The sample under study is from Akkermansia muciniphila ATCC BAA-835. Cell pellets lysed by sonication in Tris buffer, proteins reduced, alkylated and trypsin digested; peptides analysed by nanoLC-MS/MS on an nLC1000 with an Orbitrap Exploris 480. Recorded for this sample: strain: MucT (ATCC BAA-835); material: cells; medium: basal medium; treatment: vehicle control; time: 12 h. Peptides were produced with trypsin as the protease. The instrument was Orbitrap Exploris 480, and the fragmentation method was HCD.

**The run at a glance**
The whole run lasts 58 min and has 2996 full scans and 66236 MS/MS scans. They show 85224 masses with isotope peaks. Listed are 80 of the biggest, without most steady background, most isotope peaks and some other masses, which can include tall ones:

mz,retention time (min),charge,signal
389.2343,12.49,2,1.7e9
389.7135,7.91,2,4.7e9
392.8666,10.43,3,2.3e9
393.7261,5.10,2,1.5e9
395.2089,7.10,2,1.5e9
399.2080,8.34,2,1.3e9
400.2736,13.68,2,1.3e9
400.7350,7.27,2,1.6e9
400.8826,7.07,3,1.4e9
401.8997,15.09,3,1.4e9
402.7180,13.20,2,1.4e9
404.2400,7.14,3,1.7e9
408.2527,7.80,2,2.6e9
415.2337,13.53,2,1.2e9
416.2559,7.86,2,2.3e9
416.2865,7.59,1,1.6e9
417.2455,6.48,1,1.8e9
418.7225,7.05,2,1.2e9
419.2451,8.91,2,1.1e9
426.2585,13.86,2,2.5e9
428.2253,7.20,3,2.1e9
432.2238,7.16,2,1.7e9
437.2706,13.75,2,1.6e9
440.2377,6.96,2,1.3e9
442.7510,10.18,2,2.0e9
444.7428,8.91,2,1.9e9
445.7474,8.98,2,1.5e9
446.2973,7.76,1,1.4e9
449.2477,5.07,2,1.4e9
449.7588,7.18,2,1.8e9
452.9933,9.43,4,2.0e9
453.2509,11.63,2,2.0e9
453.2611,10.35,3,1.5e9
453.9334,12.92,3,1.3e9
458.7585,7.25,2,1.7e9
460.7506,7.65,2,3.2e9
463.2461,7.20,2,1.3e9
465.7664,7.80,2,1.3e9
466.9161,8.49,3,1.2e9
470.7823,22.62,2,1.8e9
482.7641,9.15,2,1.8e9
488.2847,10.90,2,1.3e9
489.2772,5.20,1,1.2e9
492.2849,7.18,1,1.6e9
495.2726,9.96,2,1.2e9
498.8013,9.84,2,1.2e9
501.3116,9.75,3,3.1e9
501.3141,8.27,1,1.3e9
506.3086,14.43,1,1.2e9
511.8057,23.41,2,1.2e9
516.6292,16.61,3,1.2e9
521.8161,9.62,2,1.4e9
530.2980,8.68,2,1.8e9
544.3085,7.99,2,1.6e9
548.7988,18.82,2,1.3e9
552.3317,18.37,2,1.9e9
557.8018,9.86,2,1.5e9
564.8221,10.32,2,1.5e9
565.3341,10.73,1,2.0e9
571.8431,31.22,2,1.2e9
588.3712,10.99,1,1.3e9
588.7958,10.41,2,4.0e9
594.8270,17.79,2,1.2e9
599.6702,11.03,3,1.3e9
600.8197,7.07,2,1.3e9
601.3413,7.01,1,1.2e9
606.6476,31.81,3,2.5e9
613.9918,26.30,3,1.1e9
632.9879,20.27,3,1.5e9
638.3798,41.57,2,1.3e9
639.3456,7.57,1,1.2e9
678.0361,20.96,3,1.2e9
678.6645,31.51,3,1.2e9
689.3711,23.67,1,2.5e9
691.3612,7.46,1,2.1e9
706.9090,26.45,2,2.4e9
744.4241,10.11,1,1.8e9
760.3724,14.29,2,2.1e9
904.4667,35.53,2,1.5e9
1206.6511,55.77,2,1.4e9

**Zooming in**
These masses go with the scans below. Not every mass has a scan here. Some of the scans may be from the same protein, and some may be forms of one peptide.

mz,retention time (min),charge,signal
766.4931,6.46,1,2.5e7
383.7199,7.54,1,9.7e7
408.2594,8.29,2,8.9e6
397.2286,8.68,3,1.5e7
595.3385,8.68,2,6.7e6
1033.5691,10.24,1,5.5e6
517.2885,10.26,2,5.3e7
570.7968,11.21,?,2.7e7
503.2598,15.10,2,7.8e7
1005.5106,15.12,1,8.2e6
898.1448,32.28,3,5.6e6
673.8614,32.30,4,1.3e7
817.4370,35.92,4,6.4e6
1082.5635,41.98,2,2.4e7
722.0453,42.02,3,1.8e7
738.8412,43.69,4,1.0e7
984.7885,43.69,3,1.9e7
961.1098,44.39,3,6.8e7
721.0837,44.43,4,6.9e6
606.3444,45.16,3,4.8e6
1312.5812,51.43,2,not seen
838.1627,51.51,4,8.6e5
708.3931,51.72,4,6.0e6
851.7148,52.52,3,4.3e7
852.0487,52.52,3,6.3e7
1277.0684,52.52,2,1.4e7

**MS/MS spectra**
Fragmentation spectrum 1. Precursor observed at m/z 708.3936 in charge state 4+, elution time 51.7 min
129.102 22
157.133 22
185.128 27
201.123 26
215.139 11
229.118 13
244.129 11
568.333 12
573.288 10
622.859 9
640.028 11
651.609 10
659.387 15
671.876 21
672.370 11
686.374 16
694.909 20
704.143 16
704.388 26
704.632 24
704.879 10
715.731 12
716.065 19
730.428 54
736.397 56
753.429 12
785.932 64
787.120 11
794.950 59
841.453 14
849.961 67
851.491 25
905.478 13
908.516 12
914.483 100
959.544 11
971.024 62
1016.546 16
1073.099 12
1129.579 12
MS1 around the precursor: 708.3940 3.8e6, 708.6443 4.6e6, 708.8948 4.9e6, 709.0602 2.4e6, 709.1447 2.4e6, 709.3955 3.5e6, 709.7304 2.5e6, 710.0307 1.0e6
Peptide matches:
1. DLDKTILDTNLEAAYEIARQLRLR | very high
Peak annotations: 157.133 is internal IA-CO, 185.128 is internal IA, 201.123 is a2, 215.139 is internal TI, 229.118 is b2, 244.129 is internal DK, 573.288 is b5, 659.387 is y10(2+), 686.374 is b6, 694.909 is y11(2+), 704.143 is prec-NH3(4+), 704.388 is prec-NH3(4+) iso1, 715.731 is y18(3+), 716.065 is y18(3+) iso1, 730.428 is y12(2+), 753.429 is y19(3+), 794.950 is y13(2+), 851.491 is y14(2+), 908.516 is y15(2+), 914.483 is b8, 1016.546 is y17(2+), 1073.099 is y18(2+), 1129.579 is b10

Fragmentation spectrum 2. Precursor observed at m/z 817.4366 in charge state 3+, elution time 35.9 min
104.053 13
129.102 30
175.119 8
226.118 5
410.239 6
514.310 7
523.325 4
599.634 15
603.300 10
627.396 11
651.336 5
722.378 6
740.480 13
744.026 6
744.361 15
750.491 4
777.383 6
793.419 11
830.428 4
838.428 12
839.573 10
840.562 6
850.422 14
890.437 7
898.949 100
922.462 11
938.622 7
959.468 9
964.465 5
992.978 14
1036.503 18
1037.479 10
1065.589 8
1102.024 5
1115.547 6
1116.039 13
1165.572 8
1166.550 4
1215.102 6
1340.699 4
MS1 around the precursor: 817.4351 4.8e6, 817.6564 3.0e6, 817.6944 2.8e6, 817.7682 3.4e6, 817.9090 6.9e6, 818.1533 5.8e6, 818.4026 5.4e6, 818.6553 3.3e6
Peptide matches:
1. GTKDLDKTILDTNLEAAYEIAR | low
Peak annotations: 175.119 is y1, 722.378 is y6, 793.419 is y7, 838.428 is y15-NH3(2+), 922.462 is y8
Likely interfering peptide: VKPGAIAIAEDMSGMPGLCRPVDEGGIGFSHR, 4+, precursor 817.66. Ions: 603.300 is y5, 750.491 is b8, 830.428 is y8, 959.468 is y9, 1065.589 is b11

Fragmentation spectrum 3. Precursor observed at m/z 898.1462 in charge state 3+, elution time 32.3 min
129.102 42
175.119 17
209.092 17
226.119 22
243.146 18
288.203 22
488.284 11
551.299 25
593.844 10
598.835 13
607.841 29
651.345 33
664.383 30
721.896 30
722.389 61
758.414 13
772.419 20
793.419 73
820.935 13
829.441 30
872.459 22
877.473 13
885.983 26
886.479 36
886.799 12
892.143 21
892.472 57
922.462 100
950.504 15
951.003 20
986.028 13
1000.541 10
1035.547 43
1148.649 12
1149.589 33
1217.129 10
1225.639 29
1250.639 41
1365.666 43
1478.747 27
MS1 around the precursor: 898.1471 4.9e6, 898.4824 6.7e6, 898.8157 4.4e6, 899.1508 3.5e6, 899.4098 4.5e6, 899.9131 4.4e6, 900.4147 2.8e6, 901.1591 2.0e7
Peptide matches:
1. NKGTKDLDKTILDTNLEAAYEIAR | very high
Peak annotations: 175.119 is y1, 226.119 is b2-NH3, 243.146 is b2, 488.284 is y4, 551.299 is b10(2+), 598.835 is b11-H2O(2+), 607.841 is b11(2+), 651.345 is y5, 664.383 is b12(2+), 721.896 is b13(2+), 722.389 is y6, 772.419 is b14(2+), 793.419 is y7, 820.935 is b15-NH3(2+), 829.441 is b15(2+), 877.473 is b16-NH3(2+), 885.983 is b16(2+), 886.479 is b16(2+) iso1, 892.143 is prec-H2O(3+), 892.472 is prec-NH3(3+), 922.462 is y8, 950.504 is b17(2+), 951.003 is b17(2+) iso1, 986.028 is b18(2+), 1000.541 is b9, 1035.547 is y9, 1149.589 is y10, 1217.129 is y22-NH3(2+), 1225.639 is y22(2+), 1250.639 is y11, 1365.666 is y12, 1478.747 is y13

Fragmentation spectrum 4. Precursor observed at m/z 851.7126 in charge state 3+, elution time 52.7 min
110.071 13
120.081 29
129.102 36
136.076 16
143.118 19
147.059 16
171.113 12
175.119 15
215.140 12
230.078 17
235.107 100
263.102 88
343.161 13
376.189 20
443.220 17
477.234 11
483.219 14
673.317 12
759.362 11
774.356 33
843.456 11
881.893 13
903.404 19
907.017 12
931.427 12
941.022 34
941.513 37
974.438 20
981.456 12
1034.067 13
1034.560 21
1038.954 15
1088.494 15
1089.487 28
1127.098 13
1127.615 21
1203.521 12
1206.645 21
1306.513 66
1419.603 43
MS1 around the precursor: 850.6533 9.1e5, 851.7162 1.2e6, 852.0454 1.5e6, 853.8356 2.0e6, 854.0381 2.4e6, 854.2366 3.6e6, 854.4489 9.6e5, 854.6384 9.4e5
Peptide matches:
1. DFLTDTVDNIICDNAETTEHMR | very high
Peak annotations: 110.071 is immonium H, 120.081 is immonium F, 175.119 is y1, 215.140 is internal LT, 230.078 is internal DN, 235.107 is a2, 263.102 is b2, 343.161 is internal DNI, 376.189 is b3, 443.220 is y3, 477.234 is b4, 673.317 is y5, 774.356 is y6, 903.404 is y7, 974.438 is y8, 981.456 is y17(2+), 1038.954 is y18(2+), 1088.494 is y9, 1089.487 is y19(2+), 1203.521 is y10, 1306.513 is y11, 1419.603 is y12

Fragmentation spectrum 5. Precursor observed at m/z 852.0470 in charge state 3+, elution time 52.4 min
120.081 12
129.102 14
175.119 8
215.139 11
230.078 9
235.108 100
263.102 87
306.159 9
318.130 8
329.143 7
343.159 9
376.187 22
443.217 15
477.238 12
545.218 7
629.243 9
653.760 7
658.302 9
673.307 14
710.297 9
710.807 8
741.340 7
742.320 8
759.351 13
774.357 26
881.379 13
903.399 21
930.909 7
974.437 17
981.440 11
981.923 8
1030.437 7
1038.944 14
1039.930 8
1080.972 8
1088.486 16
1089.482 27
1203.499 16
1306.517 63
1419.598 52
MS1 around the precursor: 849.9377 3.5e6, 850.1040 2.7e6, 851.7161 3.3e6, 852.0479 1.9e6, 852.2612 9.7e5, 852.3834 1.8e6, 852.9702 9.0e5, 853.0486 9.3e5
Peptide matches:
1. DFLTDTVDNIICDDAETTEHMR | high
Peak annotations: 120.081 is immonium F, 175.119 is y1, 215.139 is internal LT, 230.078 is internal DN, 235.108 is a2, 263.102 is b2, 306.159 is y2, 318.130 is internal TDT, 329.143 is internal VDN, 343.159 is internal DNI, 376.187 is b3, 443.217 is y3, 477.238 is b4, 673.307 is y5, 774.357 is y6, 903.399 is y7, 974.437 is y8, 981.923 is y17(2+), 1030.437 is y18-H2O(2+), 1080.972 is y19-H2O(2+)

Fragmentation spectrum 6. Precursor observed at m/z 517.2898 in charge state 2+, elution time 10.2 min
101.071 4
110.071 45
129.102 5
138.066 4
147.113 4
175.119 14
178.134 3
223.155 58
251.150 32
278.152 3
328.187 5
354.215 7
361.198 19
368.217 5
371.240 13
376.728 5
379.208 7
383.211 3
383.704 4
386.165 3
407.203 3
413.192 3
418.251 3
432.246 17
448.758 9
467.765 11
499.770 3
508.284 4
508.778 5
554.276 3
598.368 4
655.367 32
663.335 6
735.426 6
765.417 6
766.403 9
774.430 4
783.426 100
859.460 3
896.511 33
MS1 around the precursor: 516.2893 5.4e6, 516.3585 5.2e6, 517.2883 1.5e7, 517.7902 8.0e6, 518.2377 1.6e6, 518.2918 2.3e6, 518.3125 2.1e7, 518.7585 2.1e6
Peptide matches:
1. HIQHFPVR | very high
Peak annotations: 101.071 is immonium Q, 110.071 is immonium H, 175.119 is y1, 223.155 is a2, 251.150 is b2, 328.187 is y5(2+), 354.215 is y3-NH3, 361.198 is b3-H2O, 371.240 is y3, 379.208 is b3, 383.704 is y6-NH3(2+), 413.192 is internal QHF, 448.758 is y7(2+), 508.284 is prec-H2O(2+), 508.778 is prec-NH3(2+), 655.367 is y5, 663.335 is b5, 766.403 is y6-NH3, 783.426 is y6, 859.460 is b7, 896.511 is y7

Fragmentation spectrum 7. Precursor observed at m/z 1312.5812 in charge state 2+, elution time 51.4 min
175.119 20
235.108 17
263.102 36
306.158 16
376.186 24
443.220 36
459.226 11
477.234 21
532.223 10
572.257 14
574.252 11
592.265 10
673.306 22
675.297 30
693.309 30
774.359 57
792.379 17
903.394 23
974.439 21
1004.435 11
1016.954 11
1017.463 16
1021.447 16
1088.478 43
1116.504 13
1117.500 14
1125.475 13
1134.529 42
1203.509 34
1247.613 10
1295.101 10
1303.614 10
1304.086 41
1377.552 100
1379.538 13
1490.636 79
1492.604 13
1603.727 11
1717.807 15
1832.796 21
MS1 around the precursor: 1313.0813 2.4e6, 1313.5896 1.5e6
Against scan 4, this peptide measures about 71.03 Da heavier. The peaks in common include that scan's y1, y3, y5, y6, y7, y8, y9 and y10. Shifted by that mass, divided by the ion's charge: that scan's y11 to 1377.552, y12 to 1490.636, y17(2+) to 1016.954.
Peptide matches:
1. DFLTDTVDNIIC(pam)DNAETTEHMR | high
Peak annotations: 175.119 is y1, 235.108 is a2, 263.102 is b2, 306.158 is y2, 376.186 is b3, 443.220 is y3, 459.226 is b4-H2O, 477.234 is b4, 572.257 is y4, 574.252 is b5-H2O, 592.265 is b5, 673.306 is y5, 675.297 is b6-H2O, 693.309 is b6, 774.359 is y6, 792.379 is b7, 903.394 is y7, 974.439 is y8, 1016.954 is y17(2+), 1017.463 is y17(2+) iso1, 1021.447 is b9, 1088.478 is y9, 1117.500 is b10-NH3, 1134.529 is b10, 1203.509 is y10, 1247.613 is b11, 1304.086 is prec-NH3(2+), 1377.552 is y11, 1490.636 is y12, 1603.727 is y13, 1832.796 is y15

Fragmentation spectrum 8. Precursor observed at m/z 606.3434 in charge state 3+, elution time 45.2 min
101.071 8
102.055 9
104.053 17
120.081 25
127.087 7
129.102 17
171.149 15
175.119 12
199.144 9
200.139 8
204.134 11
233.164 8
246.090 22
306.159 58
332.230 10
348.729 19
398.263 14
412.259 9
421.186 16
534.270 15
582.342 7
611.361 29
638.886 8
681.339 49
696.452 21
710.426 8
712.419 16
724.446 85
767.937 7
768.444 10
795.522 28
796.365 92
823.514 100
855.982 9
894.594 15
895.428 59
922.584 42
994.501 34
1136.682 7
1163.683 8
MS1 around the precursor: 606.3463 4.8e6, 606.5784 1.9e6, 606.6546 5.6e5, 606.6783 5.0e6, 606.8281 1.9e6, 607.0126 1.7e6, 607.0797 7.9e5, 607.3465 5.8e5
Peptide matches:
1. LRNIGGLVVVDFIDMR | very high
Peak annotations: 104.053 is immonium M, 120.081 is immonium F, 127.087 is b2-NH3(2+), 171.149 is internal VV-CO, 175.119 is y1, 199.144 is internal VV, 306.159 is y2, 412.259 is b8(2+), 421.186 is y3, 534.270 is y4, 611.361 is b6, 681.339 is y5, 696.452 is a7, 724.446 is b7, 795.522 is a8, 796.365 is y6, 823.514 is b8, 895.428 is y7, 922.584 is b9, 994.501 is y8, 1136.682 is b11

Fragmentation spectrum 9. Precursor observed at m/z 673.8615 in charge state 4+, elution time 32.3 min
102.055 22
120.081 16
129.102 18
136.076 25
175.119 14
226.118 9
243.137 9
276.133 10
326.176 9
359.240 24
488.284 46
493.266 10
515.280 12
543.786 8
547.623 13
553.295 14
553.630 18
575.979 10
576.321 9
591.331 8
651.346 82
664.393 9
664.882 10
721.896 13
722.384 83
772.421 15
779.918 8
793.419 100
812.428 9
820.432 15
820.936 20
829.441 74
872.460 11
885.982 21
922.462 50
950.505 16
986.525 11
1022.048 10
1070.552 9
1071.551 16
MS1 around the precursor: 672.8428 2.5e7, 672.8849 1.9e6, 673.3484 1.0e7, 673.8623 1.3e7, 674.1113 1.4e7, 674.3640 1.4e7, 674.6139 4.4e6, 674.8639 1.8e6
Same neutral mass as scan 3, in a different charge state and at about the same time. The peaks in common include that scan's b16(2+), b17(2+), y1, y4, y5, y6, y7 and y8.
Peptide matches:
1. NKGTKDLDKTILDTNLEAAYEIAR | very high
Peak annotations: 102.055 is immonium E, 136.076 is immonium Y, 175.119 is y1, 226.118 is b2-NH3, 326.176 is y5(2+), 359.240 is y3, 488.284 is y4, 515.280 is b14(3+), 553.295 is b15(3+), 553.630 is b15(3+) iso1, 651.346 is y5, 721.896 is b13(2+), 722.384 is y6, 772.421 is b14(2+), 793.419 is y7, 820.432 is b15-H2O(2+), 820.936 is b15-NH3(2+), 829.441 is b15(2+), 885.982 is b16(2+), 922.462 is y8, 950.505 is b17(2+)

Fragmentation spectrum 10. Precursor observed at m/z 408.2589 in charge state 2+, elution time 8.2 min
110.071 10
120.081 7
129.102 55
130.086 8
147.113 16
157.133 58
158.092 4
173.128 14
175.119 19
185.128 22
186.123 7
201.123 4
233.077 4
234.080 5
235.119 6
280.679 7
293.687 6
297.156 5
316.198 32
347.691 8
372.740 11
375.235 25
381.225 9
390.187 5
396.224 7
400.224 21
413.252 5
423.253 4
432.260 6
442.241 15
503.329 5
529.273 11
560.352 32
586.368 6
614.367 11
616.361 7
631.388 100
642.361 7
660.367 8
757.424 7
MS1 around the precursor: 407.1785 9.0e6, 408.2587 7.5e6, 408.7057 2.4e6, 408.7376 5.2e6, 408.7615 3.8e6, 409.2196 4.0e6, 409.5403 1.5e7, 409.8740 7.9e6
Peptide matches:
1. AIAGKISR | very high
Peak annotations: 157.133 is a2, 158.092 is y1-NH3, 173.128 is internal IS-CO, 175.119 is y1, 185.128 is b2, 186.123 is internal GK, 201.123 is internal IS, 280.679 is y5(2+), 316.198 is y6(2+), 372.740 is y7(2+), 375.235 is y3, 503.329 is y4, 560.352 is y5, 614.367 is y6-NH3, 631.388 is y6

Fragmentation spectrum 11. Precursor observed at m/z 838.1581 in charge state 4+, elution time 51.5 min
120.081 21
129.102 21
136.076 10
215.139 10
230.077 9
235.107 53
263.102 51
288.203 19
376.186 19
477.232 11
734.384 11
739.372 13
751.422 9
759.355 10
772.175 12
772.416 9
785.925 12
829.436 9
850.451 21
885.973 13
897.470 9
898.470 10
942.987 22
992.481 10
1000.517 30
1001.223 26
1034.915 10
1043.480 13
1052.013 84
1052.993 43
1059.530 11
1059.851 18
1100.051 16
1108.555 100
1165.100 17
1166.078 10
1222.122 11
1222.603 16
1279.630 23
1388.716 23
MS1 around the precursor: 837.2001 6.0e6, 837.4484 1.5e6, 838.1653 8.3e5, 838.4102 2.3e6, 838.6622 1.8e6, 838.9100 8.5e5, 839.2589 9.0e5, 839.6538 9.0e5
Against scan 4, the neutral mass is about 796.49 Da heavier. Recurring here: scan 4's b2, b3 and b4.
Peptide matches:
1. DFLTDTVDNIICDNAETTEHMRAIAGKISR | high
Peak annotations: 120.081 is immonium F, 215.139 is internal LT, 230.077 is internal DN, 235.107 is a2, 263.102 is b2, 376.186 is b3, 477.232 is b4, 739.372 is y20(3+), 785.925 is y14(2+), 850.451 is y15(2+), 885.973 is y16(2+), 942.987 is y17(2+), 992.481 is b27(3+), 1000.517 is y18(2+), 1052.013 is y19(2+), 1100.051 is y20-NH3(2+), 1108.555 is y20(2+), 1165.100 is y21(2+), 1222.122 is y22(2+), 1279.630 is y23(2+)

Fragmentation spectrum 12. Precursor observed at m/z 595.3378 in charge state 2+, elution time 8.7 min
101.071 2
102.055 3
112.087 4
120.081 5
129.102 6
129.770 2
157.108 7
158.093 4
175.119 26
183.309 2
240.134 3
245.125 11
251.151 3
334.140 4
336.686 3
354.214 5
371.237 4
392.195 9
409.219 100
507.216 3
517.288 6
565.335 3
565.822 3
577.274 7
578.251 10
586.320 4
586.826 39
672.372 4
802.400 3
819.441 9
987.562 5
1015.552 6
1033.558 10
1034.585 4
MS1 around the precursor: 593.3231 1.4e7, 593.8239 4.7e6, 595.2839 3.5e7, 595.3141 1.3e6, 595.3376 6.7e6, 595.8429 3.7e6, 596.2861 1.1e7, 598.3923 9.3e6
Relative to scan 6, this peptide measures about 156.10 Da heavier. Recurring here: that scan's y1 and y3. Moved by the same mass: that scan's b5 to 819.441 (b6 here), b7 to 1015.552 (b8 here).
Peptide matches:
1. RHIQHFPVR | high
Peak annotations: 101.071 is immonium Q, 112.087 is immonium R-NH3, 120.081 is immonium F, 157.108 is y1-H2O, 158.093 is y1-NH3, 175.119 is y1, 336.686 is b5(2+), 354.214 is y3-NH3, 371.237 is y3, 517.288 is y8(2+), 586.826 is prec-NH3(2+), 672.372 is b5, 802.400 is b6-NH3, 819.441 is b6, 987.562 is a8, 1015.552 is b8, 1033.558 is y8

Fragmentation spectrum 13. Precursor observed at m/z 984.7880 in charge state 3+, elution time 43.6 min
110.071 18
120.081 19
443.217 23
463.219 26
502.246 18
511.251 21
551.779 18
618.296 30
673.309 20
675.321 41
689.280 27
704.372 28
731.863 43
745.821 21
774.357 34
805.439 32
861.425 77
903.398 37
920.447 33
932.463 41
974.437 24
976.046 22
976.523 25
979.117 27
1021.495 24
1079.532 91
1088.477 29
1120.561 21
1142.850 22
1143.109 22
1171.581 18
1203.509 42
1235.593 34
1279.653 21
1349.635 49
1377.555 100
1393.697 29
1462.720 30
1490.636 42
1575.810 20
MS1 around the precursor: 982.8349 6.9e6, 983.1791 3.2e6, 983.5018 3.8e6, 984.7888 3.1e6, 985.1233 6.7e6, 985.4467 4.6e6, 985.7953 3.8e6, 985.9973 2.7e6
Compared with scan 7, this peptide measures about 328.19 Da heavier. The peaks in common include scan 7's y5, y6, y7, y8, y9, y10, y11 and y12. Moved by the same mass: that scan's b3 to 704.372 (b6 here), b5 to 920.447 (b8 here), b6 to 1021.495 (b9 here), b7 to 1120.561 (b10 here), b9 to 1349.635 (b12 here).
Peptide matches:
1. TARDFLTDTVDNIIC(pam)DNAETTEHMR | high
Peak annotations: 110.071 is immonium H, 120.081 is immonium F, 443.217 is y3, 502.246 is b9-H2O(2+), 511.251 is b9(2+), 551.779 is b10-H2O(2+), 618.296 is b11(2+), 673.309 is y5, 675.321 is b12(2+), 689.280 is y11(2+), 704.372 is b6, 731.863 is b13(2+), 745.821 is y12(2+), 774.357 is y6, 903.398 is y7, 920.447 is b8, 974.437 is y8, 979.117 is prec-NH3(3+), 1021.495 is b9, 1088.477 is y9, 1120.561 is b10, 1203.509 is y10, 1235.593 is b11, 1349.635 is b12, 1377.555 is y11, 1462.720 is b13, 1490.636 is y12, 1575.810 is b14

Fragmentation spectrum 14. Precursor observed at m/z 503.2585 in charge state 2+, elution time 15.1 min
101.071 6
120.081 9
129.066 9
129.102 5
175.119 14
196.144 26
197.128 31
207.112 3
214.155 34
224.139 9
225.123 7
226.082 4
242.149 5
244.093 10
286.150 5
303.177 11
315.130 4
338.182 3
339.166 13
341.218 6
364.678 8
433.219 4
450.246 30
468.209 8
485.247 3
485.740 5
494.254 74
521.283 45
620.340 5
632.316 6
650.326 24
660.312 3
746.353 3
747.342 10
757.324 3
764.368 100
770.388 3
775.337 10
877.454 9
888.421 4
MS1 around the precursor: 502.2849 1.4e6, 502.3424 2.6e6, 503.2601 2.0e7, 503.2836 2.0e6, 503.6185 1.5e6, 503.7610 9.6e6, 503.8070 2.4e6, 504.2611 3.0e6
Peptide matches:
1. QINEAFQR | very high
Peak annotations: 101.071 is a1, 120.081 is immonium F, 175.119 is y1, 214.155 is a2, 224.139 is b2-H2O, 225.123 is b2-NH3, 226.082 is internal NE-H2O, 242.149 is b2, 244.093 is internal NE, 286.150 is y2-NH3, 303.177 is y2, 315.130 is internal NEA, 338.182 is b3-H2O, 339.166 is b3-NH3, 433.219 is y3-NH3, 450.246 is y3, 468.209 is b4-NH3, 494.254 is prec-H2O(2+), 521.283 is y4, 632.316 is y5-H2O, 650.326 is y5, 746.353 is y6-H2O, 747.342 is y6-NH3, 764.368 is y6, 877.454 is y7

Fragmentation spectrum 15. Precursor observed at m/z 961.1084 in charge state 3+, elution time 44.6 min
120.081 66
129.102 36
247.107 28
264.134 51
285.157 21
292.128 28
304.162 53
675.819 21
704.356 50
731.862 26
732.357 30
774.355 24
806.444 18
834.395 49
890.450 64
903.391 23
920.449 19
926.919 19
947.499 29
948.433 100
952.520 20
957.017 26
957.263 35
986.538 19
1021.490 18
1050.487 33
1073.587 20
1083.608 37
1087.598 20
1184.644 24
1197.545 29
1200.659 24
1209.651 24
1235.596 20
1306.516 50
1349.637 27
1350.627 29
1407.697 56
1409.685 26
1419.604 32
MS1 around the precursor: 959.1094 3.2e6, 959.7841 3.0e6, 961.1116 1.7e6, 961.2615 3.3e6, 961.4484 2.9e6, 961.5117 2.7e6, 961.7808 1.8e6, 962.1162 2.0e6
Against scan 13, this peptide measures about 71.04 Da lighter. The peaks in common include scan 13's b8, b9, b11, b12, b13(2+), y6 and y7. Moved by the same mass: that scan's y11 to 1306.516, y12 to 1419.604.
Peptide matches:
1. TARDFLTDTVDNIICDNAETTEHMR | high
Peak annotations: 120.081 is immonium F, 731.862 is b13(2+), 732.357 is b13(2+) iso1, 774.355 is y6, 903.391 is y7, 920.449 is b8, 1021.490 is b9, 1235.596 is b11, 1306.516 is y11, 1349.637 is b12, 1419.604 is y12

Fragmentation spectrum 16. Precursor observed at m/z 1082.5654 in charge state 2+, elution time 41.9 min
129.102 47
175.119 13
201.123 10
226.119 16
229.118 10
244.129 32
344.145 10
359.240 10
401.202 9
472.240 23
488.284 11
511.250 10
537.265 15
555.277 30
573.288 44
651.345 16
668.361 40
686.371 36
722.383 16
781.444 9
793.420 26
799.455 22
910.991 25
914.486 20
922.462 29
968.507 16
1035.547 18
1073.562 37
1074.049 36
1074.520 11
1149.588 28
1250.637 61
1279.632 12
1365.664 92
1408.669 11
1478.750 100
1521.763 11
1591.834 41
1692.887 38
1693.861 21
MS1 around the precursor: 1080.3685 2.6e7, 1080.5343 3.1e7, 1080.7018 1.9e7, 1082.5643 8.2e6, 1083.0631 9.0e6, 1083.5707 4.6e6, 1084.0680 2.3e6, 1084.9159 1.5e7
Against scan 3, this peptide measures about 528.30 Da lighter. Shared peaks include scan 3's y6, y7, y8, y9, y10, y11, y12 and y13. Moved by the same mass: scan 3's b9 to 472.240 (b4 here).
Peptide matches:
1. DLDKTILDTNLEAAYEIAR | very high
Peak annotations: 175.119 is y1, 201.123 is a2, 229.118 is b2, 244.129 is internal DK, 344.145 is b3, 359.240 is y3, 472.240 is b4, 488.284 is y4, 555.277 is b5-H2O, 573.288 is b5, 651.345 is y5, 668.361 is b6-H2O, 686.371 is b6, 722.383 is y6, 781.444 is b7-H2O, 793.420 is y7, 799.455 is b7, 910.991 is y16(2+), 914.486 is b8, 922.462 is y8, 968.507 is y17(2+), 1035.547 is y9, 1073.562 is prec-H2O(2+), 1074.049 is prec-NH3(2+), 1149.588 is y10, 1250.637 is y11, 1365.664 is y12, 1478.750 is y13, 1591.834 is y14, 1692.887 is y15
Likely interfering peptide: AIDTLKLEGDEATGAQIVYR, 2+, precursor 1082.07. Ions: 401.202 is b4, 1279.632 is y12, 1408.669 is y13, 1521.763 is y14

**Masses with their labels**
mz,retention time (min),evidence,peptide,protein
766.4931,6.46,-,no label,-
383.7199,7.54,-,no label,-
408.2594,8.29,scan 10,AIAGKISR,Ribonuclease G (A0A2N8I1Y1)
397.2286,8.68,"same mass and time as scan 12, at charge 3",RHIQHFPVR,Ribonuclease G (A0A2N8I1Y1)
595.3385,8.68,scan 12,RHIQHFPVR,Ribonuclease G (A0A2N8I1Y1)
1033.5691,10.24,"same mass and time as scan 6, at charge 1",HIQHFPVR,Ribonuclease G (A0A2N8I1Y1)
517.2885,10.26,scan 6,HIQHFPVR,Ribonuclease G (A0A2N8I1Y1)
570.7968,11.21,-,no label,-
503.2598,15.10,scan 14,QINEAFQR,Ribonuclease G (A0A2N8I1Y1)
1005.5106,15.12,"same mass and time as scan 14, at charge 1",QINEAFQR,Ribonuclease G (A0A2N8I1Y1)
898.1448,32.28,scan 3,NKGTKDLDKTILDTNLEAAYEIAR,Ribonuclease G (A0A2N8I1Y1)
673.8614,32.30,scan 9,NKGTKDLDKTILDTNLEAAYEIAR,Ribonuclease G (A0A2N8I1Y1)
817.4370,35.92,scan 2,GTKDLDKTILDTNLEAAYEIAR (uncertain),"Ribonuclease G (A0A2N8I1Y1), if the peptide is right"
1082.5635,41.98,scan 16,DLDKTILDTNLEAAYEIAR,Ribonuclease G (A0A2N8I1Y1)
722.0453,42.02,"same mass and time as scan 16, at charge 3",DLDKTILDTNLEAAYEIAR,Ribonuclease G (A0A2N8I1Y1)
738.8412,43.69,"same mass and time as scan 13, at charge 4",TARDFLTDTVDNIIC(pam)DNAETTEHMR,Ribonuclease G (A0A2N8I1Y1)
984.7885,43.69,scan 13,TARDFLTDTVDNIIC(pam)DNAETTEHMR,Ribonuclease G (A0A2N8I1Y1)
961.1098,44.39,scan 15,TARDFLTDTVDNIICDNAETTEHMR,Ribonuclease G (A0A2N8I1Y1)
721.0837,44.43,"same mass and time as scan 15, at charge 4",TARDFLTDTVDNIICDNAETTEHMR,Ribonuclease G (A0A2N8I1Y1)
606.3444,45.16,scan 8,LRNIGGLVVVDFIDMR,Ribonuclease G (A0A2N8I1Y1)
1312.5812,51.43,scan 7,DFLTDTVDNIIC(pam)DNAETTEHMR,Ribonuclease G (A0A2N8I1Y1)
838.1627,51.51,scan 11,DFLTDTVDNIICDNAETTEHMRAIAGKISR,Ribonuclease G (A0A2N8I1Y1)
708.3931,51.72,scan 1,DLDKTILDTNLEAAYEIARQLRLR,Ribonuclease G (A0A2N8I1Y1)
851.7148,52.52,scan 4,DFLTDTVDNIICDNAETTEHMR,Ribonuclease G (A0A2N8I1Y1)
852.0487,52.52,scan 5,DFLTDTVDNIICDDAETTEHMR,Ribonuclease G (A0A2N8I1Y1) (or a close relative)
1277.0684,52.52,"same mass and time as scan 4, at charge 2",DFLTDTVDNIICDNAETTEHMR,Ribonuclease G (A0A2N8I1Y1)

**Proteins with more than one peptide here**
- Scans 1, 3, 4, 5, 6, 7, 8, 9, 10, 11, 12, 13, 14, 15 and 16: 12 peptides of Ribonuclease G (CXT95_07450, A0A2N8I1Y1). These scans cover residues 247-279, 283-291, 303-310 and 338-380 of its 531 residues. 1 of the peptides could also come from a close relative. Scan 2 may belong here too.